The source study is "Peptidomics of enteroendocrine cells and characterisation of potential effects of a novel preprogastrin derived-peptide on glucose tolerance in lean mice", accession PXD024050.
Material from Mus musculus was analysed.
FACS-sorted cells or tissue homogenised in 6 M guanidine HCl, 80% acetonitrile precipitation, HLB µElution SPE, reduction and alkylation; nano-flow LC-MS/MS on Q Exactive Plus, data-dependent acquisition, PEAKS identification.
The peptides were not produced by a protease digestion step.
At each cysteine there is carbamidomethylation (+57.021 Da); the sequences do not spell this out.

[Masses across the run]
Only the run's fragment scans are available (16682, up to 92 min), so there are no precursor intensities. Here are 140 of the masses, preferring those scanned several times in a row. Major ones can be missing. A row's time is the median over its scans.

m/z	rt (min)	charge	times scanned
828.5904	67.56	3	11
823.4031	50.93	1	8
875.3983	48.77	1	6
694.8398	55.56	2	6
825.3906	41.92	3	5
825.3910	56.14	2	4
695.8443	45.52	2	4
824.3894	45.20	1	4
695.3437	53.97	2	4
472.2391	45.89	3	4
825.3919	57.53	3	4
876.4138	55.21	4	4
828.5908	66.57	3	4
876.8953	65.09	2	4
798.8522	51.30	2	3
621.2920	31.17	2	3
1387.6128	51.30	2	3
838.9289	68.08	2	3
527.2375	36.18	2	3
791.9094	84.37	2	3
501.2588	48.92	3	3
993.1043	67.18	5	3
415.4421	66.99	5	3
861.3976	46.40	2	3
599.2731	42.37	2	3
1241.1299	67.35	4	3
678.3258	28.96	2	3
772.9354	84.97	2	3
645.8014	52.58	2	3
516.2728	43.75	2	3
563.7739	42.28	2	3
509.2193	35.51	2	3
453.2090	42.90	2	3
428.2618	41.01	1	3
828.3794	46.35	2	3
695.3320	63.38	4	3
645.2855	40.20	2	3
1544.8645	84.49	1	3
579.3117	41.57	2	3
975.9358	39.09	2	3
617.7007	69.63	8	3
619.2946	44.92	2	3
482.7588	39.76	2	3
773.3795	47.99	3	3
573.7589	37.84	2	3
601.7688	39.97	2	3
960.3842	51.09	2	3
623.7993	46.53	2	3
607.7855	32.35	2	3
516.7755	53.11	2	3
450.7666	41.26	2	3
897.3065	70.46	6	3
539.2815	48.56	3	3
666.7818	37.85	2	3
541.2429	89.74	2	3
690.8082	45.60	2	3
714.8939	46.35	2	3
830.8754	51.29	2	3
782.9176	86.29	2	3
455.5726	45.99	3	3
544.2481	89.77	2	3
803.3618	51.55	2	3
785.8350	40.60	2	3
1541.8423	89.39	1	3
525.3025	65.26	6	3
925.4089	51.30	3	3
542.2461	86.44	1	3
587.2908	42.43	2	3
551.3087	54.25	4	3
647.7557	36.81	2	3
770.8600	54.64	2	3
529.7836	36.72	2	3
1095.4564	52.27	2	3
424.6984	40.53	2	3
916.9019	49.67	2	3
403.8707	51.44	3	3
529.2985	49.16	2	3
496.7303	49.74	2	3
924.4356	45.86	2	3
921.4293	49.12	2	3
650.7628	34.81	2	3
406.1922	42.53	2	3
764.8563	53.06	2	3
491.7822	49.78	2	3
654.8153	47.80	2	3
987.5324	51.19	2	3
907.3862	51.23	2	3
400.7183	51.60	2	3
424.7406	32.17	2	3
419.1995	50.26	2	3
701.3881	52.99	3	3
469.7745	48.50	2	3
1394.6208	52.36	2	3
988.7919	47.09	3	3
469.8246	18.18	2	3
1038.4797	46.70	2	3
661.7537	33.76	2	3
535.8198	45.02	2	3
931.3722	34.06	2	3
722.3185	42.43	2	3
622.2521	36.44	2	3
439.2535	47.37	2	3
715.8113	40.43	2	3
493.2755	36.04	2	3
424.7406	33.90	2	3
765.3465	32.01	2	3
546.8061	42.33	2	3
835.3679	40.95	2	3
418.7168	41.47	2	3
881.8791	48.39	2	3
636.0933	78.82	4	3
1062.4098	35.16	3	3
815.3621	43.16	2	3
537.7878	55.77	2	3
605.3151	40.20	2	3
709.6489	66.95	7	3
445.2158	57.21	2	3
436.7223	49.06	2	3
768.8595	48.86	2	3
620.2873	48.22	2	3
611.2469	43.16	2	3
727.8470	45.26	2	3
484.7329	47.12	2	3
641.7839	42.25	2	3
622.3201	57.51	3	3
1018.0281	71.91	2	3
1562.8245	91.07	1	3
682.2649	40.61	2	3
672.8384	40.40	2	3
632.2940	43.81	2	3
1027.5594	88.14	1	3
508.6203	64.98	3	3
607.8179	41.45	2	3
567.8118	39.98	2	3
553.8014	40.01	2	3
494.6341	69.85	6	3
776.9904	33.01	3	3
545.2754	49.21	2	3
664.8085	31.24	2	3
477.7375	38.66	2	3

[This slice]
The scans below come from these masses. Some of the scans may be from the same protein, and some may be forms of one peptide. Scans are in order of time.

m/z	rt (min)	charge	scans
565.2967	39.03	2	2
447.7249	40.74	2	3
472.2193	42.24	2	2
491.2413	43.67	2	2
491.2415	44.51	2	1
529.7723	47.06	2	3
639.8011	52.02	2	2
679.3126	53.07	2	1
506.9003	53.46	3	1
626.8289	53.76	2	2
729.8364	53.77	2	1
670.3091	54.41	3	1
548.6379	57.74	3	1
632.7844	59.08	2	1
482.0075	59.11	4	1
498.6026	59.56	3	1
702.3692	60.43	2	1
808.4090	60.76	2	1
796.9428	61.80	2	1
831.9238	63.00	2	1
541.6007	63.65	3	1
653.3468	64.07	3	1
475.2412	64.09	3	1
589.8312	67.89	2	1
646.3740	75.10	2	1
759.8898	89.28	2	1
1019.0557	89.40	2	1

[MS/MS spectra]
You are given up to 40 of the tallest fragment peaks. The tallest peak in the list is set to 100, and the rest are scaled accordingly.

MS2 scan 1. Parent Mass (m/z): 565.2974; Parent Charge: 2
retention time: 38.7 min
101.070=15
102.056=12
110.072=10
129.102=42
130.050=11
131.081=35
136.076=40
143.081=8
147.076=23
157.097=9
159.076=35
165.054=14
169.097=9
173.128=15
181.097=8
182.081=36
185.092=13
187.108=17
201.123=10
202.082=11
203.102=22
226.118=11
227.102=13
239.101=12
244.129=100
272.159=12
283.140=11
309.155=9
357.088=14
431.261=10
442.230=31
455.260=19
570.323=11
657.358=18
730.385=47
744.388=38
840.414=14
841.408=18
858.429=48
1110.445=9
Best hit: SALNSSKPTPQ, confident
Assignments:
mz,ion
101.070,immonium Q
130.050,y1-NH3
131.081,a2
147.076,y1
159.076,b2
202.082,int(NS)
226.118,y2-H2O
227.102,y2-NH3
244.129,y2
272.159,b3
442.230,y4
570.323,y5
657.358,y6
744.388,y7
840.414,y8-H2O
841.408,y8-NH3
858.429,y8

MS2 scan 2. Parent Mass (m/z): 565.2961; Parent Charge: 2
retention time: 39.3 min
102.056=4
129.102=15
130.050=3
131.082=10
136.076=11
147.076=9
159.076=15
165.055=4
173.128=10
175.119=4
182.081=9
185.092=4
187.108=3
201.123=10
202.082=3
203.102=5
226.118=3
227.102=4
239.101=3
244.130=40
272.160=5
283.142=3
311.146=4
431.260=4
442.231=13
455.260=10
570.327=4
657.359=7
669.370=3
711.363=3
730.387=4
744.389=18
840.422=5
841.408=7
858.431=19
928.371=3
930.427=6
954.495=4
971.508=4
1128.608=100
Same precursor as scan 1. Shared peaks include scan 1's b3, y1, y2, y4, y5, y6, y7 and y8.
Best hit: SALNSSKPTPQ, confident
Assignments:
mz,ion
130.050,y1-NH3
131.082,a2
147.076,y1
159.076,b2
202.082,int(NS)
226.118,y2-H2O
227.102,y2-NH3
244.130,y2
272.160,b3
442.231,y4
570.327,y5
657.359,y6
744.389,y7
840.422,y8-H2O
841.408,y8-NH3
858.431,y8
954.495,y9-NH3
971.508,y9

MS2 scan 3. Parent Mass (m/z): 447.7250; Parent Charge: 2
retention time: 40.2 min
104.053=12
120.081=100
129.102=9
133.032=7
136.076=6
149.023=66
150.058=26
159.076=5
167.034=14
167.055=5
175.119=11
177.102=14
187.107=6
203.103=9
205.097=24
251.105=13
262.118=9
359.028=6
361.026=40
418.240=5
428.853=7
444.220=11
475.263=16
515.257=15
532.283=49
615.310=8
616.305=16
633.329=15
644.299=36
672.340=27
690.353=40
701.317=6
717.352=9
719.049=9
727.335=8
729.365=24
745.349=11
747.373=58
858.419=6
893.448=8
Best hit: FGGTGGGSVR, confident
Assignments:
mz,ion
120.081,immonium F
159.076,int(GT)
175.119,y1
177.102,a2
187.107,int(SV)
205.097,b2
262.118,b3
418.240,y4
475.263,y5
515.257,y6-NH3
532.283,y6
616.305,y7-NH3
633.329,y7
672.340,y8-H2O
690.353,y8
729.365,y9-H2O
747.373,y9

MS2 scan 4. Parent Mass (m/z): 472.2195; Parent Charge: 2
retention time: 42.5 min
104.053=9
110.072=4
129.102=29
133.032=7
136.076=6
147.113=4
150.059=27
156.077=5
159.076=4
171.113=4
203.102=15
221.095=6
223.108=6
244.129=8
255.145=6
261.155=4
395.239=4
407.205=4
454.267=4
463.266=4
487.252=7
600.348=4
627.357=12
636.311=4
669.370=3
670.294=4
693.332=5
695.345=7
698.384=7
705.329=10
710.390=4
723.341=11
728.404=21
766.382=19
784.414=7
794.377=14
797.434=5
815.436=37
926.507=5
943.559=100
Best hit: SYRQTSAM, fairly confident
Assignments:
mz,ion
104.053,immonium M
136.076,immonium Y
150.059,y1
221.095,y2
223.108,a2
407.205,b3
636.311,b5
693.332,y6
695.345,a6
705.329,b6-H2O
723.341,b6
766.382,a7
794.377,b7

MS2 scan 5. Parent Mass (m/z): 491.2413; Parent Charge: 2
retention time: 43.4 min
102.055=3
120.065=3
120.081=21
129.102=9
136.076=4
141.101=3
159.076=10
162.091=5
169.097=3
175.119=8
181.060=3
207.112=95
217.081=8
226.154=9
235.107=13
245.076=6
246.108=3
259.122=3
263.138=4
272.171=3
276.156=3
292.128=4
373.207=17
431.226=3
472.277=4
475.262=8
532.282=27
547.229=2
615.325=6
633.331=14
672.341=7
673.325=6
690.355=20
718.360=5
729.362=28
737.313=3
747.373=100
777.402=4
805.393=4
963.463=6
Relative to scan 3, the neutral mass is about 87.03 Da heavier. Recurring here: that scan's y1, y5, y6, y7, y8 and y9. Shifted by that mass: scan 3's b2 to 292.128 (b3 here).
Best hit: SFGGTGGGSVR, confident
Assignments:
mz,ion
120.081,immonium F
159.076,int(GT)
175.119,y1
207.112,a2
235.107,b2
292.128,b3
475.262,y5
532.282,y6
615.325,y7-H2O
633.331,y7
672.341,y8-H2O
673.325,y8-NH3
690.355,y8
729.362,y9-H2O
747.373,y9

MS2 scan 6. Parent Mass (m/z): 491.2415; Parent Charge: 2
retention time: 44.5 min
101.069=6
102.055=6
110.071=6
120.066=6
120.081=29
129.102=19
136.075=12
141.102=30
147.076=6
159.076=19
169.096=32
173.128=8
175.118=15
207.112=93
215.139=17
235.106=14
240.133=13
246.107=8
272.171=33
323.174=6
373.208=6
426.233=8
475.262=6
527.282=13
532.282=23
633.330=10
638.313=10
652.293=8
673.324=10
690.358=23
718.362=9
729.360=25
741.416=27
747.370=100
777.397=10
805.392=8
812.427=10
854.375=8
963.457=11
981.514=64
The same precursor as scan 5. Recurring here: that scan's b2, y1, y5, y6, y7, y8 and y9.
Best hit: SFGGTGGGSVR, confident
Assignments:
mz,ion
120.081,immonium F
159.076,int(GT)
175.118,y1
207.112,a2
235.106,b2
475.262,y5
532.282,y6
633.330,y7
673.324,y8-NH3
690.358,y8
729.360,y9-H2O
747.370,y9

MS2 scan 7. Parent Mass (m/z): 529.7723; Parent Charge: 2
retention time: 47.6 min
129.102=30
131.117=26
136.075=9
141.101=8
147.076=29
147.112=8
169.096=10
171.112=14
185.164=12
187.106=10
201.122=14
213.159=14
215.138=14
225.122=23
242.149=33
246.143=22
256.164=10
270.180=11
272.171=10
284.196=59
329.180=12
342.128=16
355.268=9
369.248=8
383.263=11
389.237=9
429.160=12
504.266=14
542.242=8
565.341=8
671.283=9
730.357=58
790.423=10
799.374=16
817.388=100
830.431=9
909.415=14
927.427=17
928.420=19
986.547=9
Best hit: IQSPEDLEK, fairly confident
Assignments:
mz,ion
129.102,y1-H2O
147.112,y1
225.122,b2-NH3
242.149,b2
329.180,b3
342.128,int(PED)
389.237,y3
429.160,int(SPED)
504.266,y4
730.357,y6
799.374,y7-H2O
817.388,y7
928.420,y8-NH3

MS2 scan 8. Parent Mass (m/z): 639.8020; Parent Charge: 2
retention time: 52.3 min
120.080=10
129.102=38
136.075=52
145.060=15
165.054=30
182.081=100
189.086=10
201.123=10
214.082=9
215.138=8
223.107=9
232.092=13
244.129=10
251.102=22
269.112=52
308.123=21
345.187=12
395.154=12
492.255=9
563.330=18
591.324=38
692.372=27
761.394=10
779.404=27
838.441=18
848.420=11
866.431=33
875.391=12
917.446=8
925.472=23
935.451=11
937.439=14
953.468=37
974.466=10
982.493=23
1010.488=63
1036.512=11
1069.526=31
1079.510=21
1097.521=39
Best hit: STRFVTSSSGSY, confident
Assignments:
mz,ion
120.080,immonium F
136.075,immonium Y
145.060,int(SG)
182.081,y1
189.086,b2
201.123,int(VT)
214.082,int(SSG-H2O)
232.092,int(SSG)
251.102,y2-H2O
269.112,y2
308.123,y3-H2O
345.187,b3
395.154,y4-H2O
492.255,b4
563.330,a5
591.324,b5
692.372,b6
761.394,b7-H2O
779.404,b7
838.441,a8
848.420,b8-H2O
866.431,b8
925.472,a9
935.451,b9-H2O
953.468,b9
982.493,a10
1010.488,b10
1069.526,a11
1079.510,b11-H2O
1097.521,b11

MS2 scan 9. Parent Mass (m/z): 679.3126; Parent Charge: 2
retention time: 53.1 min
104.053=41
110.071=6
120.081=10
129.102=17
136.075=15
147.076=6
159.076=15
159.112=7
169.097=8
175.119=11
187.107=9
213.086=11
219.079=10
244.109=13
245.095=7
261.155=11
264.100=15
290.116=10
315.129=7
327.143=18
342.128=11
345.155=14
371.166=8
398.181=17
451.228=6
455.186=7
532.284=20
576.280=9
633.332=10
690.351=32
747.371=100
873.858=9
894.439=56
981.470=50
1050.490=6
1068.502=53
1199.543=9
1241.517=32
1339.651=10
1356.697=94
Compared with scan 6, this peptide measures about 376.14 Da heavier. Recurring here: scan 6's y1, y6, y7, y8 and y9.
Best hit: SAMSSFGGTGGGSVR, confident
Assignments:
mz,ion
104.053,immonium M
120.081,immonium F
159.076,b2
159.112,int(SV-CO)
169.097,int(SV-H2O)
175.119,y1
187.107,int(SV)
219.079,int(MS)
290.116,b3
532.284,y6
633.332,y7
690.351,y8
747.371,y9
894.439,y10
981.470,y11
1050.490,y12-H2O
1068.502,y12
1199.543,y13

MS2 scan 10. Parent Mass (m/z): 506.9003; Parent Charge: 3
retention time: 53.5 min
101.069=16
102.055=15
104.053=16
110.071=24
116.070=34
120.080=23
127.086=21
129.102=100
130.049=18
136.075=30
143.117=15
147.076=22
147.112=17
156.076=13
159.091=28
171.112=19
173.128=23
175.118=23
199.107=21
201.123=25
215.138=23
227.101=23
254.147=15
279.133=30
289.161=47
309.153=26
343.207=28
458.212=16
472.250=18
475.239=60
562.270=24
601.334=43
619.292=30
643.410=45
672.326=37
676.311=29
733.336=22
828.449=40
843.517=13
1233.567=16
Best hit: GPMKSGGGGGGGGSWGGR, confident
Assignments:
mz,ion
104.053,immonium M
127.086,a2
159.091,immonium W
175.118,y1
289.161,y3
458.212,y4-NH3
475.239,y4
562.270,y5
619.292,y6
676.311,y7
733.336,y8
1233.567,y15

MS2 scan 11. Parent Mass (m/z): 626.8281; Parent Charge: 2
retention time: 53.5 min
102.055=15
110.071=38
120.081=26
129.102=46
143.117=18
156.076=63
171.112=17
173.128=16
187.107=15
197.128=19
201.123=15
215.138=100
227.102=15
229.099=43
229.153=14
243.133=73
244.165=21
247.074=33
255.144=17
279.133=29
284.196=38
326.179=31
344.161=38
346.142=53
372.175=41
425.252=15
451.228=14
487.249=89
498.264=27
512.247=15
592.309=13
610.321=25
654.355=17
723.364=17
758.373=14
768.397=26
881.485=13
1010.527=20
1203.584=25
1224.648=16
Best hit: IEELNTQVAVH, confident
Assignments:
mz,ion
102.055,immonium E
110.071,immonium H
156.076,y1
215.138,a2
243.133,b2
255.144,y2
326.179,y3
372.175,b3
425.252,y4
654.355,y6
768.397,y7
881.485,y8
1010.527,y9

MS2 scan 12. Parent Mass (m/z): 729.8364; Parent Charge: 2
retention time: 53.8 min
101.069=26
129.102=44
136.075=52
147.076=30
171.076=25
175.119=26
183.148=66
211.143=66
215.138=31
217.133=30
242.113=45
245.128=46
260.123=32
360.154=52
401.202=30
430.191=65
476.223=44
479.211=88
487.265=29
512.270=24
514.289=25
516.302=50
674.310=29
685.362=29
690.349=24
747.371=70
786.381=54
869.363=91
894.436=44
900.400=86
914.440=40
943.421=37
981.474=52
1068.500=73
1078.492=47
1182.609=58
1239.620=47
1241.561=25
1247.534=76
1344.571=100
Relative to scan 9, this peptide measures about 101.05 Da heavier. The peaks in common include that scan's y1, y8, y9, y10, y11 and y12. Moved by the same mass: that scan's b2 to 260.123 (b3 here).
Best hit: TSAMSSFGGTGGGSVR, fairly confident
Assignments:
mz,ion
171.076,b2-H2O
175.119,y1
242.113,b3-H2O
260.123,b3
690.349,y8
747.371,y9
894.436,y10
981.474,y11
1068.500,y12

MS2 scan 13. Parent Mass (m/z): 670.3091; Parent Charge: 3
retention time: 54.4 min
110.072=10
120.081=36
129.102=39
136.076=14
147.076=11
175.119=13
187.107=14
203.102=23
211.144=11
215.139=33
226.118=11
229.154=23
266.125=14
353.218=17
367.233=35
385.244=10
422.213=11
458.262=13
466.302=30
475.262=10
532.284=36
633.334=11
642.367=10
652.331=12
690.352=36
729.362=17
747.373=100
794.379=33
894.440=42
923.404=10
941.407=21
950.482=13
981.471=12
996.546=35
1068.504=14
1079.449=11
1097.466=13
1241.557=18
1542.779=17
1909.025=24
Compared with scan 12, this peptide measures about 550.25 Da heavier. The peaks in common include that scan's y1, y8, y9, y10, y11 and y12.
Best hit: SYRQTSAM[Oxidation]SSFGGTGGGSVR, confident
Assignments:
mz,ion
120.081,immonium F
136.076,immonium Y
175.119,y1
187.107,int(SV)
475.262,y5
532.284,y6
633.334,y7
690.352,y8
729.362,y9-H2O
747.373,y9
794.379,b7
894.440,y10
923.404,b8-H2O
941.407,b8
981.471,y11
1068.504,y12
1097.466,b10-H2O

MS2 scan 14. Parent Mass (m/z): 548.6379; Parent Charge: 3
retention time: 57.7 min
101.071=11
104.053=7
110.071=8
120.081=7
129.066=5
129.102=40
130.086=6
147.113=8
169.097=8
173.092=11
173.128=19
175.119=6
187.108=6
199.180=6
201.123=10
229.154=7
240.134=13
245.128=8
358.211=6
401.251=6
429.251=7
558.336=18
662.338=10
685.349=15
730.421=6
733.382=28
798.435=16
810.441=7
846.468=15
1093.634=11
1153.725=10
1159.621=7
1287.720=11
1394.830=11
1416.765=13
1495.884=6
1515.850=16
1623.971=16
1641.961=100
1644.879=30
Best hit: GAVEKAEIIADKQSGK, confident
Assignments:
mz,ion
101.071,a2
129.066,b2
129.102,y1-H2O
130.086,y1-NH3
147.113,y1
187.108,y2-NH3
662.338,y6
685.349,b7
733.382,y7
798.435,b8
846.468,y8
1159.621,y11
1287.720,y12
1416.765,y13
1515.850,y14

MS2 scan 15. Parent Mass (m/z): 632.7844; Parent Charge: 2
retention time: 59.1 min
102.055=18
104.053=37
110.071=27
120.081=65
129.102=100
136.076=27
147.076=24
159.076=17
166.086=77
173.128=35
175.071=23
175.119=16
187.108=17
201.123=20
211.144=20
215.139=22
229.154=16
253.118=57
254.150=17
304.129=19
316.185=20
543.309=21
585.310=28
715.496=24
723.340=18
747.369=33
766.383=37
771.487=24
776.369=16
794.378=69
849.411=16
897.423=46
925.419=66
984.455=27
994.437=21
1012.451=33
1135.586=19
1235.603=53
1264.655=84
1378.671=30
Best hit: SYRQTSAMSSF, confident
Assignments:
mz,ion
104.053,immonium M
120.081,immonium F
136.076,immonium Y
166.086,y1
253.118,y2
723.340,b6
766.383,a7
776.369,b7-H2O
794.378,b7
897.423,a8
925.419,b8
984.455,a9
994.437,b9-H2O
1012.451,b9

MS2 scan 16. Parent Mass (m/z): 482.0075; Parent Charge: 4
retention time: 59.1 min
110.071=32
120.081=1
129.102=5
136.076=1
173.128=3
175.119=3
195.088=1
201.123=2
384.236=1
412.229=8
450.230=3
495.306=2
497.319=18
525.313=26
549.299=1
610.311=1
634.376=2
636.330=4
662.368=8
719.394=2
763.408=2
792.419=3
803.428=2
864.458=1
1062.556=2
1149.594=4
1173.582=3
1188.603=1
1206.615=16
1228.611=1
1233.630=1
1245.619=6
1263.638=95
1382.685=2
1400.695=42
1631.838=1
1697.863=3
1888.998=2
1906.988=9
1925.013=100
Best hit: RAPSIHGGSGGRGVSVSSTR, confident
Assignments:
mz,ion
110.071,immonium H
173.128,int(SI-CO)
175.119,y1
195.088,int(HG)
201.123,int(SI)
384.236,a4
412.229,b4
450.230,y4
497.319,a5
525.313,b5
549.299,y5
634.376,a6
636.330,y6
662.368,b6
719.394,b7
792.419,y8
1062.556,y11
1149.594,y12
1173.582,b13-NH3
1188.603,y13-H2O
1206.615,y13
1245.619,y14-H2O
1263.638,y14
1382.685,y15-H2O
1400.695,y15
1631.838,b18-H2O
1697.863,y18
1925.013,prec

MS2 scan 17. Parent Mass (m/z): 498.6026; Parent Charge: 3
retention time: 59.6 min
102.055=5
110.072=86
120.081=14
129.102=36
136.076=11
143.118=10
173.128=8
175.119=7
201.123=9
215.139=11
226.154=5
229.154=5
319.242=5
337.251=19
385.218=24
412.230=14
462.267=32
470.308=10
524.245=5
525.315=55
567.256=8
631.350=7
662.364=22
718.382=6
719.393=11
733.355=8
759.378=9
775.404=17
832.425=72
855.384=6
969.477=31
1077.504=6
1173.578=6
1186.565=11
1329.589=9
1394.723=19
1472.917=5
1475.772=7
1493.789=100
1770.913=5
Relative to scan 16, this peptide measures about 431.21 Da lighter. Recurring here: scan 16's b4, b5 and b7. Moved by the same mass: scan 16's y11 to 631.350 (y7 here), y12 to 718.382 (y8 here), y13 to 775.404 (y9 here), y14 to 832.425 (y10 here), y15 to 969.477 (y11 here).
Best hit: RAPSIHGGSGGRGVSV, fairly confident
Assignments:
mz,ion
110.072,immonium H
173.128,int(SI-CO)
201.123,int(SI)
412.230,b4
525.315,b5
631.350,y7
718.382,y8
719.393,b7
775.404,y9
832.425,y10
969.477,y11
1173.578,b13-NH3
1493.789,prec

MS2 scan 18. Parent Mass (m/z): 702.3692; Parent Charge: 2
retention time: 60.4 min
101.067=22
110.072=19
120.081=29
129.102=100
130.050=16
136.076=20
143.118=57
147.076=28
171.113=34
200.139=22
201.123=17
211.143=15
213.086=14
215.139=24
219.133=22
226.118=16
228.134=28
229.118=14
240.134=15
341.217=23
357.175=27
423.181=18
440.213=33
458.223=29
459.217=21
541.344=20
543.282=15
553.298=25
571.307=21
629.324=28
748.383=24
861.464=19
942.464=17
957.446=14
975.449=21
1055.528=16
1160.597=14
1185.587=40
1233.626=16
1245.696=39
Best hit: AVSDGLLSGNEKIT, tentative
Assignments:
mz,ion
143.118,a2
171.113,b2
215.139,y2-H2O
240.134,b3-H2O
543.282,b6
748.383,y7
861.464,y8
1233.626,y12

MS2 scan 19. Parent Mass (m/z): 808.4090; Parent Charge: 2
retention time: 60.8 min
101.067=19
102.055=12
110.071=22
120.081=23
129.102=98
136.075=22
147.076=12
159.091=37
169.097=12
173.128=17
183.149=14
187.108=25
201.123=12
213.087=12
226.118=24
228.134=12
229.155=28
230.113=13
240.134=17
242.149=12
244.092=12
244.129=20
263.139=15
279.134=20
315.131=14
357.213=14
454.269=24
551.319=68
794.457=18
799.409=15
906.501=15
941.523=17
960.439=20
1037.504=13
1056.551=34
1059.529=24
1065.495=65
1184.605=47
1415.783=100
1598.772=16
Best hit: ASSSVQDFSRPPPQL, confident
Assignments:
mz,ion
120.081,immonium F
242.149,y2-H2O
315.131,b4-H2O
357.213,y3
454.269,y4
551.319,y5
794.457,y7
799.409,prec-H2O²⁺
941.523,y8
1037.504,a10
1056.551,y9
1065.495,b10
1184.605,y10

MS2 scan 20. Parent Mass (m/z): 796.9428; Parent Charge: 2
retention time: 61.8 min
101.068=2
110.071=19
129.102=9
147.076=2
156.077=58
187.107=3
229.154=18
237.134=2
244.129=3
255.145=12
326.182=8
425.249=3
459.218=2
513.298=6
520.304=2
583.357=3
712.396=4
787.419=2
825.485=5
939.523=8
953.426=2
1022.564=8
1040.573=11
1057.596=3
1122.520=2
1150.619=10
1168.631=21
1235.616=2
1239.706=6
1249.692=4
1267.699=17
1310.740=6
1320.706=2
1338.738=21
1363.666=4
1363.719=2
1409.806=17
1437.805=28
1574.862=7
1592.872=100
Against scan 11, this peptide measures about 340.23 Da heavier. Shared peaks include that scan's y1, y2, y3 and y4. Moved by the same mass: that scan's b2 to 583.357 (b5 here), b3 to 712.396 (b6 here).
Best hit: LARIEELNTQVAVH, confident
Assignments:
mz,ion
110.071,immonium H
156.077,y1
237.134,y2-H2O
255.145,y2
326.182,y3
425.249,y4
583.357,b5
712.396,b6
825.485,b7
939.523,b8
1022.564,b9-H2O
1040.573,b9
1150.619,b10-H2O
1168.631,b10
1235.616,y11-NH3
1239.706,a11
1249.692,b11-H2O
1267.699,b11
1310.740,a12
1338.738,b12
1409.806,a13
1437.805,b13
1592.872,prec

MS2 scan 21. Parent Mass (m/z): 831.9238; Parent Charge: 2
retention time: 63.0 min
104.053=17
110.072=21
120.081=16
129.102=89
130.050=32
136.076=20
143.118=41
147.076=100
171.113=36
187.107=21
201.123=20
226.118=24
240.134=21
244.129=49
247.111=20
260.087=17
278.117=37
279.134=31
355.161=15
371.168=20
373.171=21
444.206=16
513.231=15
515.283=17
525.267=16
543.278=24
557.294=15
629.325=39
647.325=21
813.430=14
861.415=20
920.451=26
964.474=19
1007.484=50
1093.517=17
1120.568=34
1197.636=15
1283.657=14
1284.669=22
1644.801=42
Best hit: AVSDGLLSGNEKITMQ, confident
Assignments:
mz,ion
104.053,immonium M
130.050,y1-NH3
143.118,a2
147.076,y1
171.113,b2
187.107,int(VS)
201.123,int(LS)
240.134,b3-H2O
260.087,int(SDG)
278.117,y2
355.161,b4-H2O
373.171,b4
515.283,a6
525.267,b6-H2O
543.278,b6
920.451,y8
1007.484,y9
1120.568,y10
1284.669,b13

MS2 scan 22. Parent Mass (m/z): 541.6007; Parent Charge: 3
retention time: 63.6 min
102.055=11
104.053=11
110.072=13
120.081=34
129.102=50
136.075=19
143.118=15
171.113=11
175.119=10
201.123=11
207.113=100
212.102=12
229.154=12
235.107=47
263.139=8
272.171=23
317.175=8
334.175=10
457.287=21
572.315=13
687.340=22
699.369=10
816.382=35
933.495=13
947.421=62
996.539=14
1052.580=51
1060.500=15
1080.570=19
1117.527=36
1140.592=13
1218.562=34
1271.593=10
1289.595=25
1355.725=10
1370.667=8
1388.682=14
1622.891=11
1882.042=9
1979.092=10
Best hit: SFVATGLMEDDGKPR, confident
Assignments:
mz,ion
102.055,immonium E
104.053,immonium M
120.081,immonium F
143.118,int(VA-CO)
171.113,int(VA)
175.119,y1
207.113,a2
235.107,b2
272.171,y2
334.175,b3
457.287,y4
572.315,y5
687.340,y6
816.382,y7
947.421,y8
1060.500,y9
1117.527,y10
1271.593,y12-H2O
1370.667,y13-H2O
1388.682,y13

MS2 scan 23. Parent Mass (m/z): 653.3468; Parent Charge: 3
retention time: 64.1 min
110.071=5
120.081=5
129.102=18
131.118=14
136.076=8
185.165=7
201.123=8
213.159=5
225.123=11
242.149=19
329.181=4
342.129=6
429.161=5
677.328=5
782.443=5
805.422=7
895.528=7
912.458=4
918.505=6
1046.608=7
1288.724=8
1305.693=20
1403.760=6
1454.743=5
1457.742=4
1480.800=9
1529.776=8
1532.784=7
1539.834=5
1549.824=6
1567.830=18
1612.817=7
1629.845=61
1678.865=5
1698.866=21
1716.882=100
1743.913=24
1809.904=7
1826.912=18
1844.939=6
Relative to scan 7, the neutral mass is about 899.49 Da heavier. Shared peaks include scan 7's b2 and b3. Moved by the same mass: scan 7's y1 to 1046.608 (y9 here), y3 to 1288.724 (y11 here), y4 to 1403.760 (y12 here), y6 to 1629.845 (y14 here), y7 to 1716.882 (y15 here).
Best hit: IQSPEDLEKLKKDGNLM, confident
Assignments:
mz,ion
225.123,b2-NH3
242.149,b2
329.181,b3
342.129,int(PED)
429.161,int(SPED)
677.328,y6
805.422,y7
918.505,y8
1046.608,y9
1288.724,y11
1403.760,y12
1532.784,y13
1612.817,y14-NH3
1629.845,y14
1678.865,b15-NH3
1698.866,y15-H2O
1716.882,y15
1826.912,y16-H2O
1844.939,y16

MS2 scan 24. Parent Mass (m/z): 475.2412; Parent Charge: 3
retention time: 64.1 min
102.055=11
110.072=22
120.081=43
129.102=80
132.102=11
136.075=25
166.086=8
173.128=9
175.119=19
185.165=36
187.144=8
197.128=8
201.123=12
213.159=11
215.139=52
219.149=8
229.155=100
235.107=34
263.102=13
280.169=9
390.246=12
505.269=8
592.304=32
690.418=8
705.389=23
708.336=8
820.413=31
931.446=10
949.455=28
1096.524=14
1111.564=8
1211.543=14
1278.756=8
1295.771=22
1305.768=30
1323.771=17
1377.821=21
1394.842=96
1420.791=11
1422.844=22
Best hit: VLDFEDISDSKR, confident
Assignments:
mz,ion
102.055,immonium E
120.081,immonium F
175.119,y1
185.165,a2
213.159,b2
390.246,y3
505.269,y4
592.304,y5
705.389,y6
820.413,y7
931.446,y8-H2O
949.455,y8
1096.524,y9
1211.543,y10

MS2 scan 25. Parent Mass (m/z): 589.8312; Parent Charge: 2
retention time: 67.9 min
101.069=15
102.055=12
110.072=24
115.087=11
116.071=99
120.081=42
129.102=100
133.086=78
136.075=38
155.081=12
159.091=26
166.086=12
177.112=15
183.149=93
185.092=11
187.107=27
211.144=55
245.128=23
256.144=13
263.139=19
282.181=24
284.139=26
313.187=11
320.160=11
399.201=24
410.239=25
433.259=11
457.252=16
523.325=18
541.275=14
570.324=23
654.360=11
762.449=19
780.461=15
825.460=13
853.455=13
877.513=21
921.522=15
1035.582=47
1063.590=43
Best hit: PLAQLKEPWP, confident
Assignments:
mz,ion
102.055,immonium E
116.071,y1
159.091,immonium W
183.149,a2
211.144,b2
282.181,b3
284.139,y2-H2O
313.187,int(LAQ)
320.160,y5-NH3²⁺
399.201,y3
410.239,b4
523.325,b5
541.275,int(KEPW)
762.449,b7-H2O
780.461,b7
877.513,b8
1063.590,b9

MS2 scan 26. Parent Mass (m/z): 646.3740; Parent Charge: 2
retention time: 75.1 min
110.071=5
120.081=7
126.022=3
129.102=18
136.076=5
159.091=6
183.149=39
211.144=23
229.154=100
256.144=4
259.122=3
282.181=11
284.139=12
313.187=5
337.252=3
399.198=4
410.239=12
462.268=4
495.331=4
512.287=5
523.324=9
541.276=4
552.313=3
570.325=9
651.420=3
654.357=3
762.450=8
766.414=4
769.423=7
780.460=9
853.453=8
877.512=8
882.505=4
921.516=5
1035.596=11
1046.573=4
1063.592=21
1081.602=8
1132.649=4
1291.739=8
Compared with scan 25, this peptide measures about 113.09 Da heavier. The peaks in common include that scan's b2, b3, b4, b5, b7, b8 and b9. Moved by the same mass: that scan's y1 to 229.154 (y2 here), y3 to 512.287 (y4 here).
Best hit: PLAQLKEPWPL, confident
Assignments:
mz,ion
159.091,immonium W
183.149,a2
211.144,b2
229.154,y2
256.144,int(PW-CO)
282.181,b3
284.139,int(PW)
313.187,int(LAQ)
410.239,b4
495.331,a5
512.287,y4
523.324,b5
541.276,int(KEPW)
651.420,b6
762.450,b7-H2O
769.423,y6
780.460,b7
877.512,b8
882.505,y7
1035.596,a9
1046.573,b9-NH3
1063.592,b9
1081.602,y9
1291.739,prec

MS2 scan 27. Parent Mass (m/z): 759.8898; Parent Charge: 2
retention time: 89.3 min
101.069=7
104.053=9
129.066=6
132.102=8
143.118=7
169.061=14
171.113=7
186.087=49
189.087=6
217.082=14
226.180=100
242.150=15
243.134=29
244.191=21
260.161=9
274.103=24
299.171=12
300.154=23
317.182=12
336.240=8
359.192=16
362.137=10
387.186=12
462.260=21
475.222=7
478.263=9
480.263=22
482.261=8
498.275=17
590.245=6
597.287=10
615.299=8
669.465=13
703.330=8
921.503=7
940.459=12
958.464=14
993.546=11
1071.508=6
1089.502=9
Best hit: SEGILDLTEMIGQL, confident
Assignments:
mz,ion
101.069,immonium Q
104.053,immonium M
132.102,y1
189.087,a2
217.082,b2
242.150,y2-H2O
243.134,y2-NH3
260.161,y2
274.103,b3
299.171,y3-H2O
300.154,y3-NH3
317.182,y3
359.192,a4
362.137,int(TEM)
387.186,b4
475.222,int(LTEM)
482.261,b5-H2O
597.287,b6-H2O
615.299,b6
940.459,b9-H2O
958.464,b9
1071.508,b10-H2O
1089.502,b10

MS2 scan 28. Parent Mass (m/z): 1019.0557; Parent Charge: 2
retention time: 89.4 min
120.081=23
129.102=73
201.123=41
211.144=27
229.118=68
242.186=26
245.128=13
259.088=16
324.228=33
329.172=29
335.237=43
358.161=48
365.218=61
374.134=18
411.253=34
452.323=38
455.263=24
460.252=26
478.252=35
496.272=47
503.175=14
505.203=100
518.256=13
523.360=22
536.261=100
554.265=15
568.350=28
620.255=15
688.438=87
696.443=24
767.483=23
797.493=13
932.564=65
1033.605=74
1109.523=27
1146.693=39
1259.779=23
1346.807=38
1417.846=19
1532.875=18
Best hit: VEEFDASLLTPFPLLKAF, confident
Assignments:
mz,ion
120.081,immonium F
201.123,a2
211.144,int(PL)
229.118,b2
242.186,int(LK)
245.128,int(PF)
324.228,int(PLL)
358.161,b3
365.218,y3
452.323,int(PLLK)
455.263,int(PFPL)
523.360,int(PLLKA)
568.350,int(PFPLL)
620.255,b5
688.438,y6
696.443,int(PFPLLK)
932.564,y8
1033.605,y9
1146.693,y10
1259.779,y11
1346.807,y12
1417.846,y13
1532.875,y14

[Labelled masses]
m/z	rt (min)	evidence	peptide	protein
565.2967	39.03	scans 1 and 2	SALNSSKPTPQ	Rps6ka1
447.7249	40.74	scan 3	FGGTGGGSVR	Krt19 (or a close relative)
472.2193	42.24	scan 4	SYRQTSAM	Krt19 (or a close relative)
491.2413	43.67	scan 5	SFGGTGGGSVR	Krt19 (or a close relative)
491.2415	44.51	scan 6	SFGGTGGGSVR	Krt19 (or a close relative)
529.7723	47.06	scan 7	IQSPEDLEK	Gsta1 (or a close relative)
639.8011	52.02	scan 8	STRFVTSSSGSY	Krt19 (or a close relative)
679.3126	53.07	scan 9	SAMSSFGGTGGGSVR	Krt19 (or a close relative)
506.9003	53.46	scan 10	GPMKSGGGGGGGGSWGGR	Hnrnpa0
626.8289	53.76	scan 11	IEELNTQVAVH	Krt19 (or a close relative)
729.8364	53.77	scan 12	TSAMSSFGGTGGGSVR	Krt19 (or a close relative)
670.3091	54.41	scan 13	SYRQTSAM[Oxidation]SSFGGTGGGSVR	Krt19 (or a close relative)
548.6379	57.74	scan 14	GAVEKAEIIADKQSGK	Hnrnpa0
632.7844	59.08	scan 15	SYRQTSAMSSF	Krt19 (or a close relative)
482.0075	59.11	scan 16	RAPSIHGGSGGRGVSVSSTR	Krt19 (or a close relative)
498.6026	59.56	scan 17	RAPSIHGGSGGRGVSV	Krt19 (or a close relative)
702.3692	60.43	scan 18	AVSDGLLSGNEKIT (uncertain)	Krt19 (or a close relative), if the peptide is right
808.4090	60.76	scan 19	ASSSVQDFSRPPPQL	Lmo7
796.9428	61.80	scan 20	LARIEELNTQVAVH	Krt19 (or a close relative)
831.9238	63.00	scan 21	AVSDGLLSGNEKITMQ	Krt19 (or a close relative)
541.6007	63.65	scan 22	SFVATGLMEDDGKPR	Rps6ka1
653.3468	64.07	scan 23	IQSPEDLEKLKKDGNLM	Gsta1 (or a close relative)
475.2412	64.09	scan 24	VLDFEDISDSKR	Anks4b
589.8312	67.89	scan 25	PLAQLKEPWP	Rps6ka1
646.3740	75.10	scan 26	PLAQLKEPWPL	Rps6ka1
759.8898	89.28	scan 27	SEGILDLTEMIGQL	Gsta1
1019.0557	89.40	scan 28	VEEFDASLLTPFPLLKAF	Gsta1

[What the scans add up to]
- Scans 1, 2, 22, 25 and 26: 4 peptides of Ribosomal protein S6 kinase alpha-1 (Rps6ka1, P18653). These scans cover residues 2-12, 369-383 and 692-702 of its 724 residues.
- Scans 3, 4, 5, 6, 8, 9, 11, 12, 13, 15, 16, 17, 20 and 21: 13 peptides of Keratin, type I cytoskeletal 19 (Krt19, P19001). These scans cover residues 5-24, 32-60, 73-88 and 275-288 of its 403 residues. Scan 18 may belong here too.
- Scans 7, 23, 27 and 28: 4 peptides of Glutathione S-transferase A1 (Gsta1, P13745). These scans cover residues 35-51, 96-109 and 167-184 of its 223 residues. 2 of the peptides could also come from a close relative.
- Scans 10 and 14: 2 peptides of Heterogeneous nuclear ribonucleoprotein A0 (Hnrnpa0, Q9CX86). These scans cover residues 122-137 and 269-286 of its 305 residues.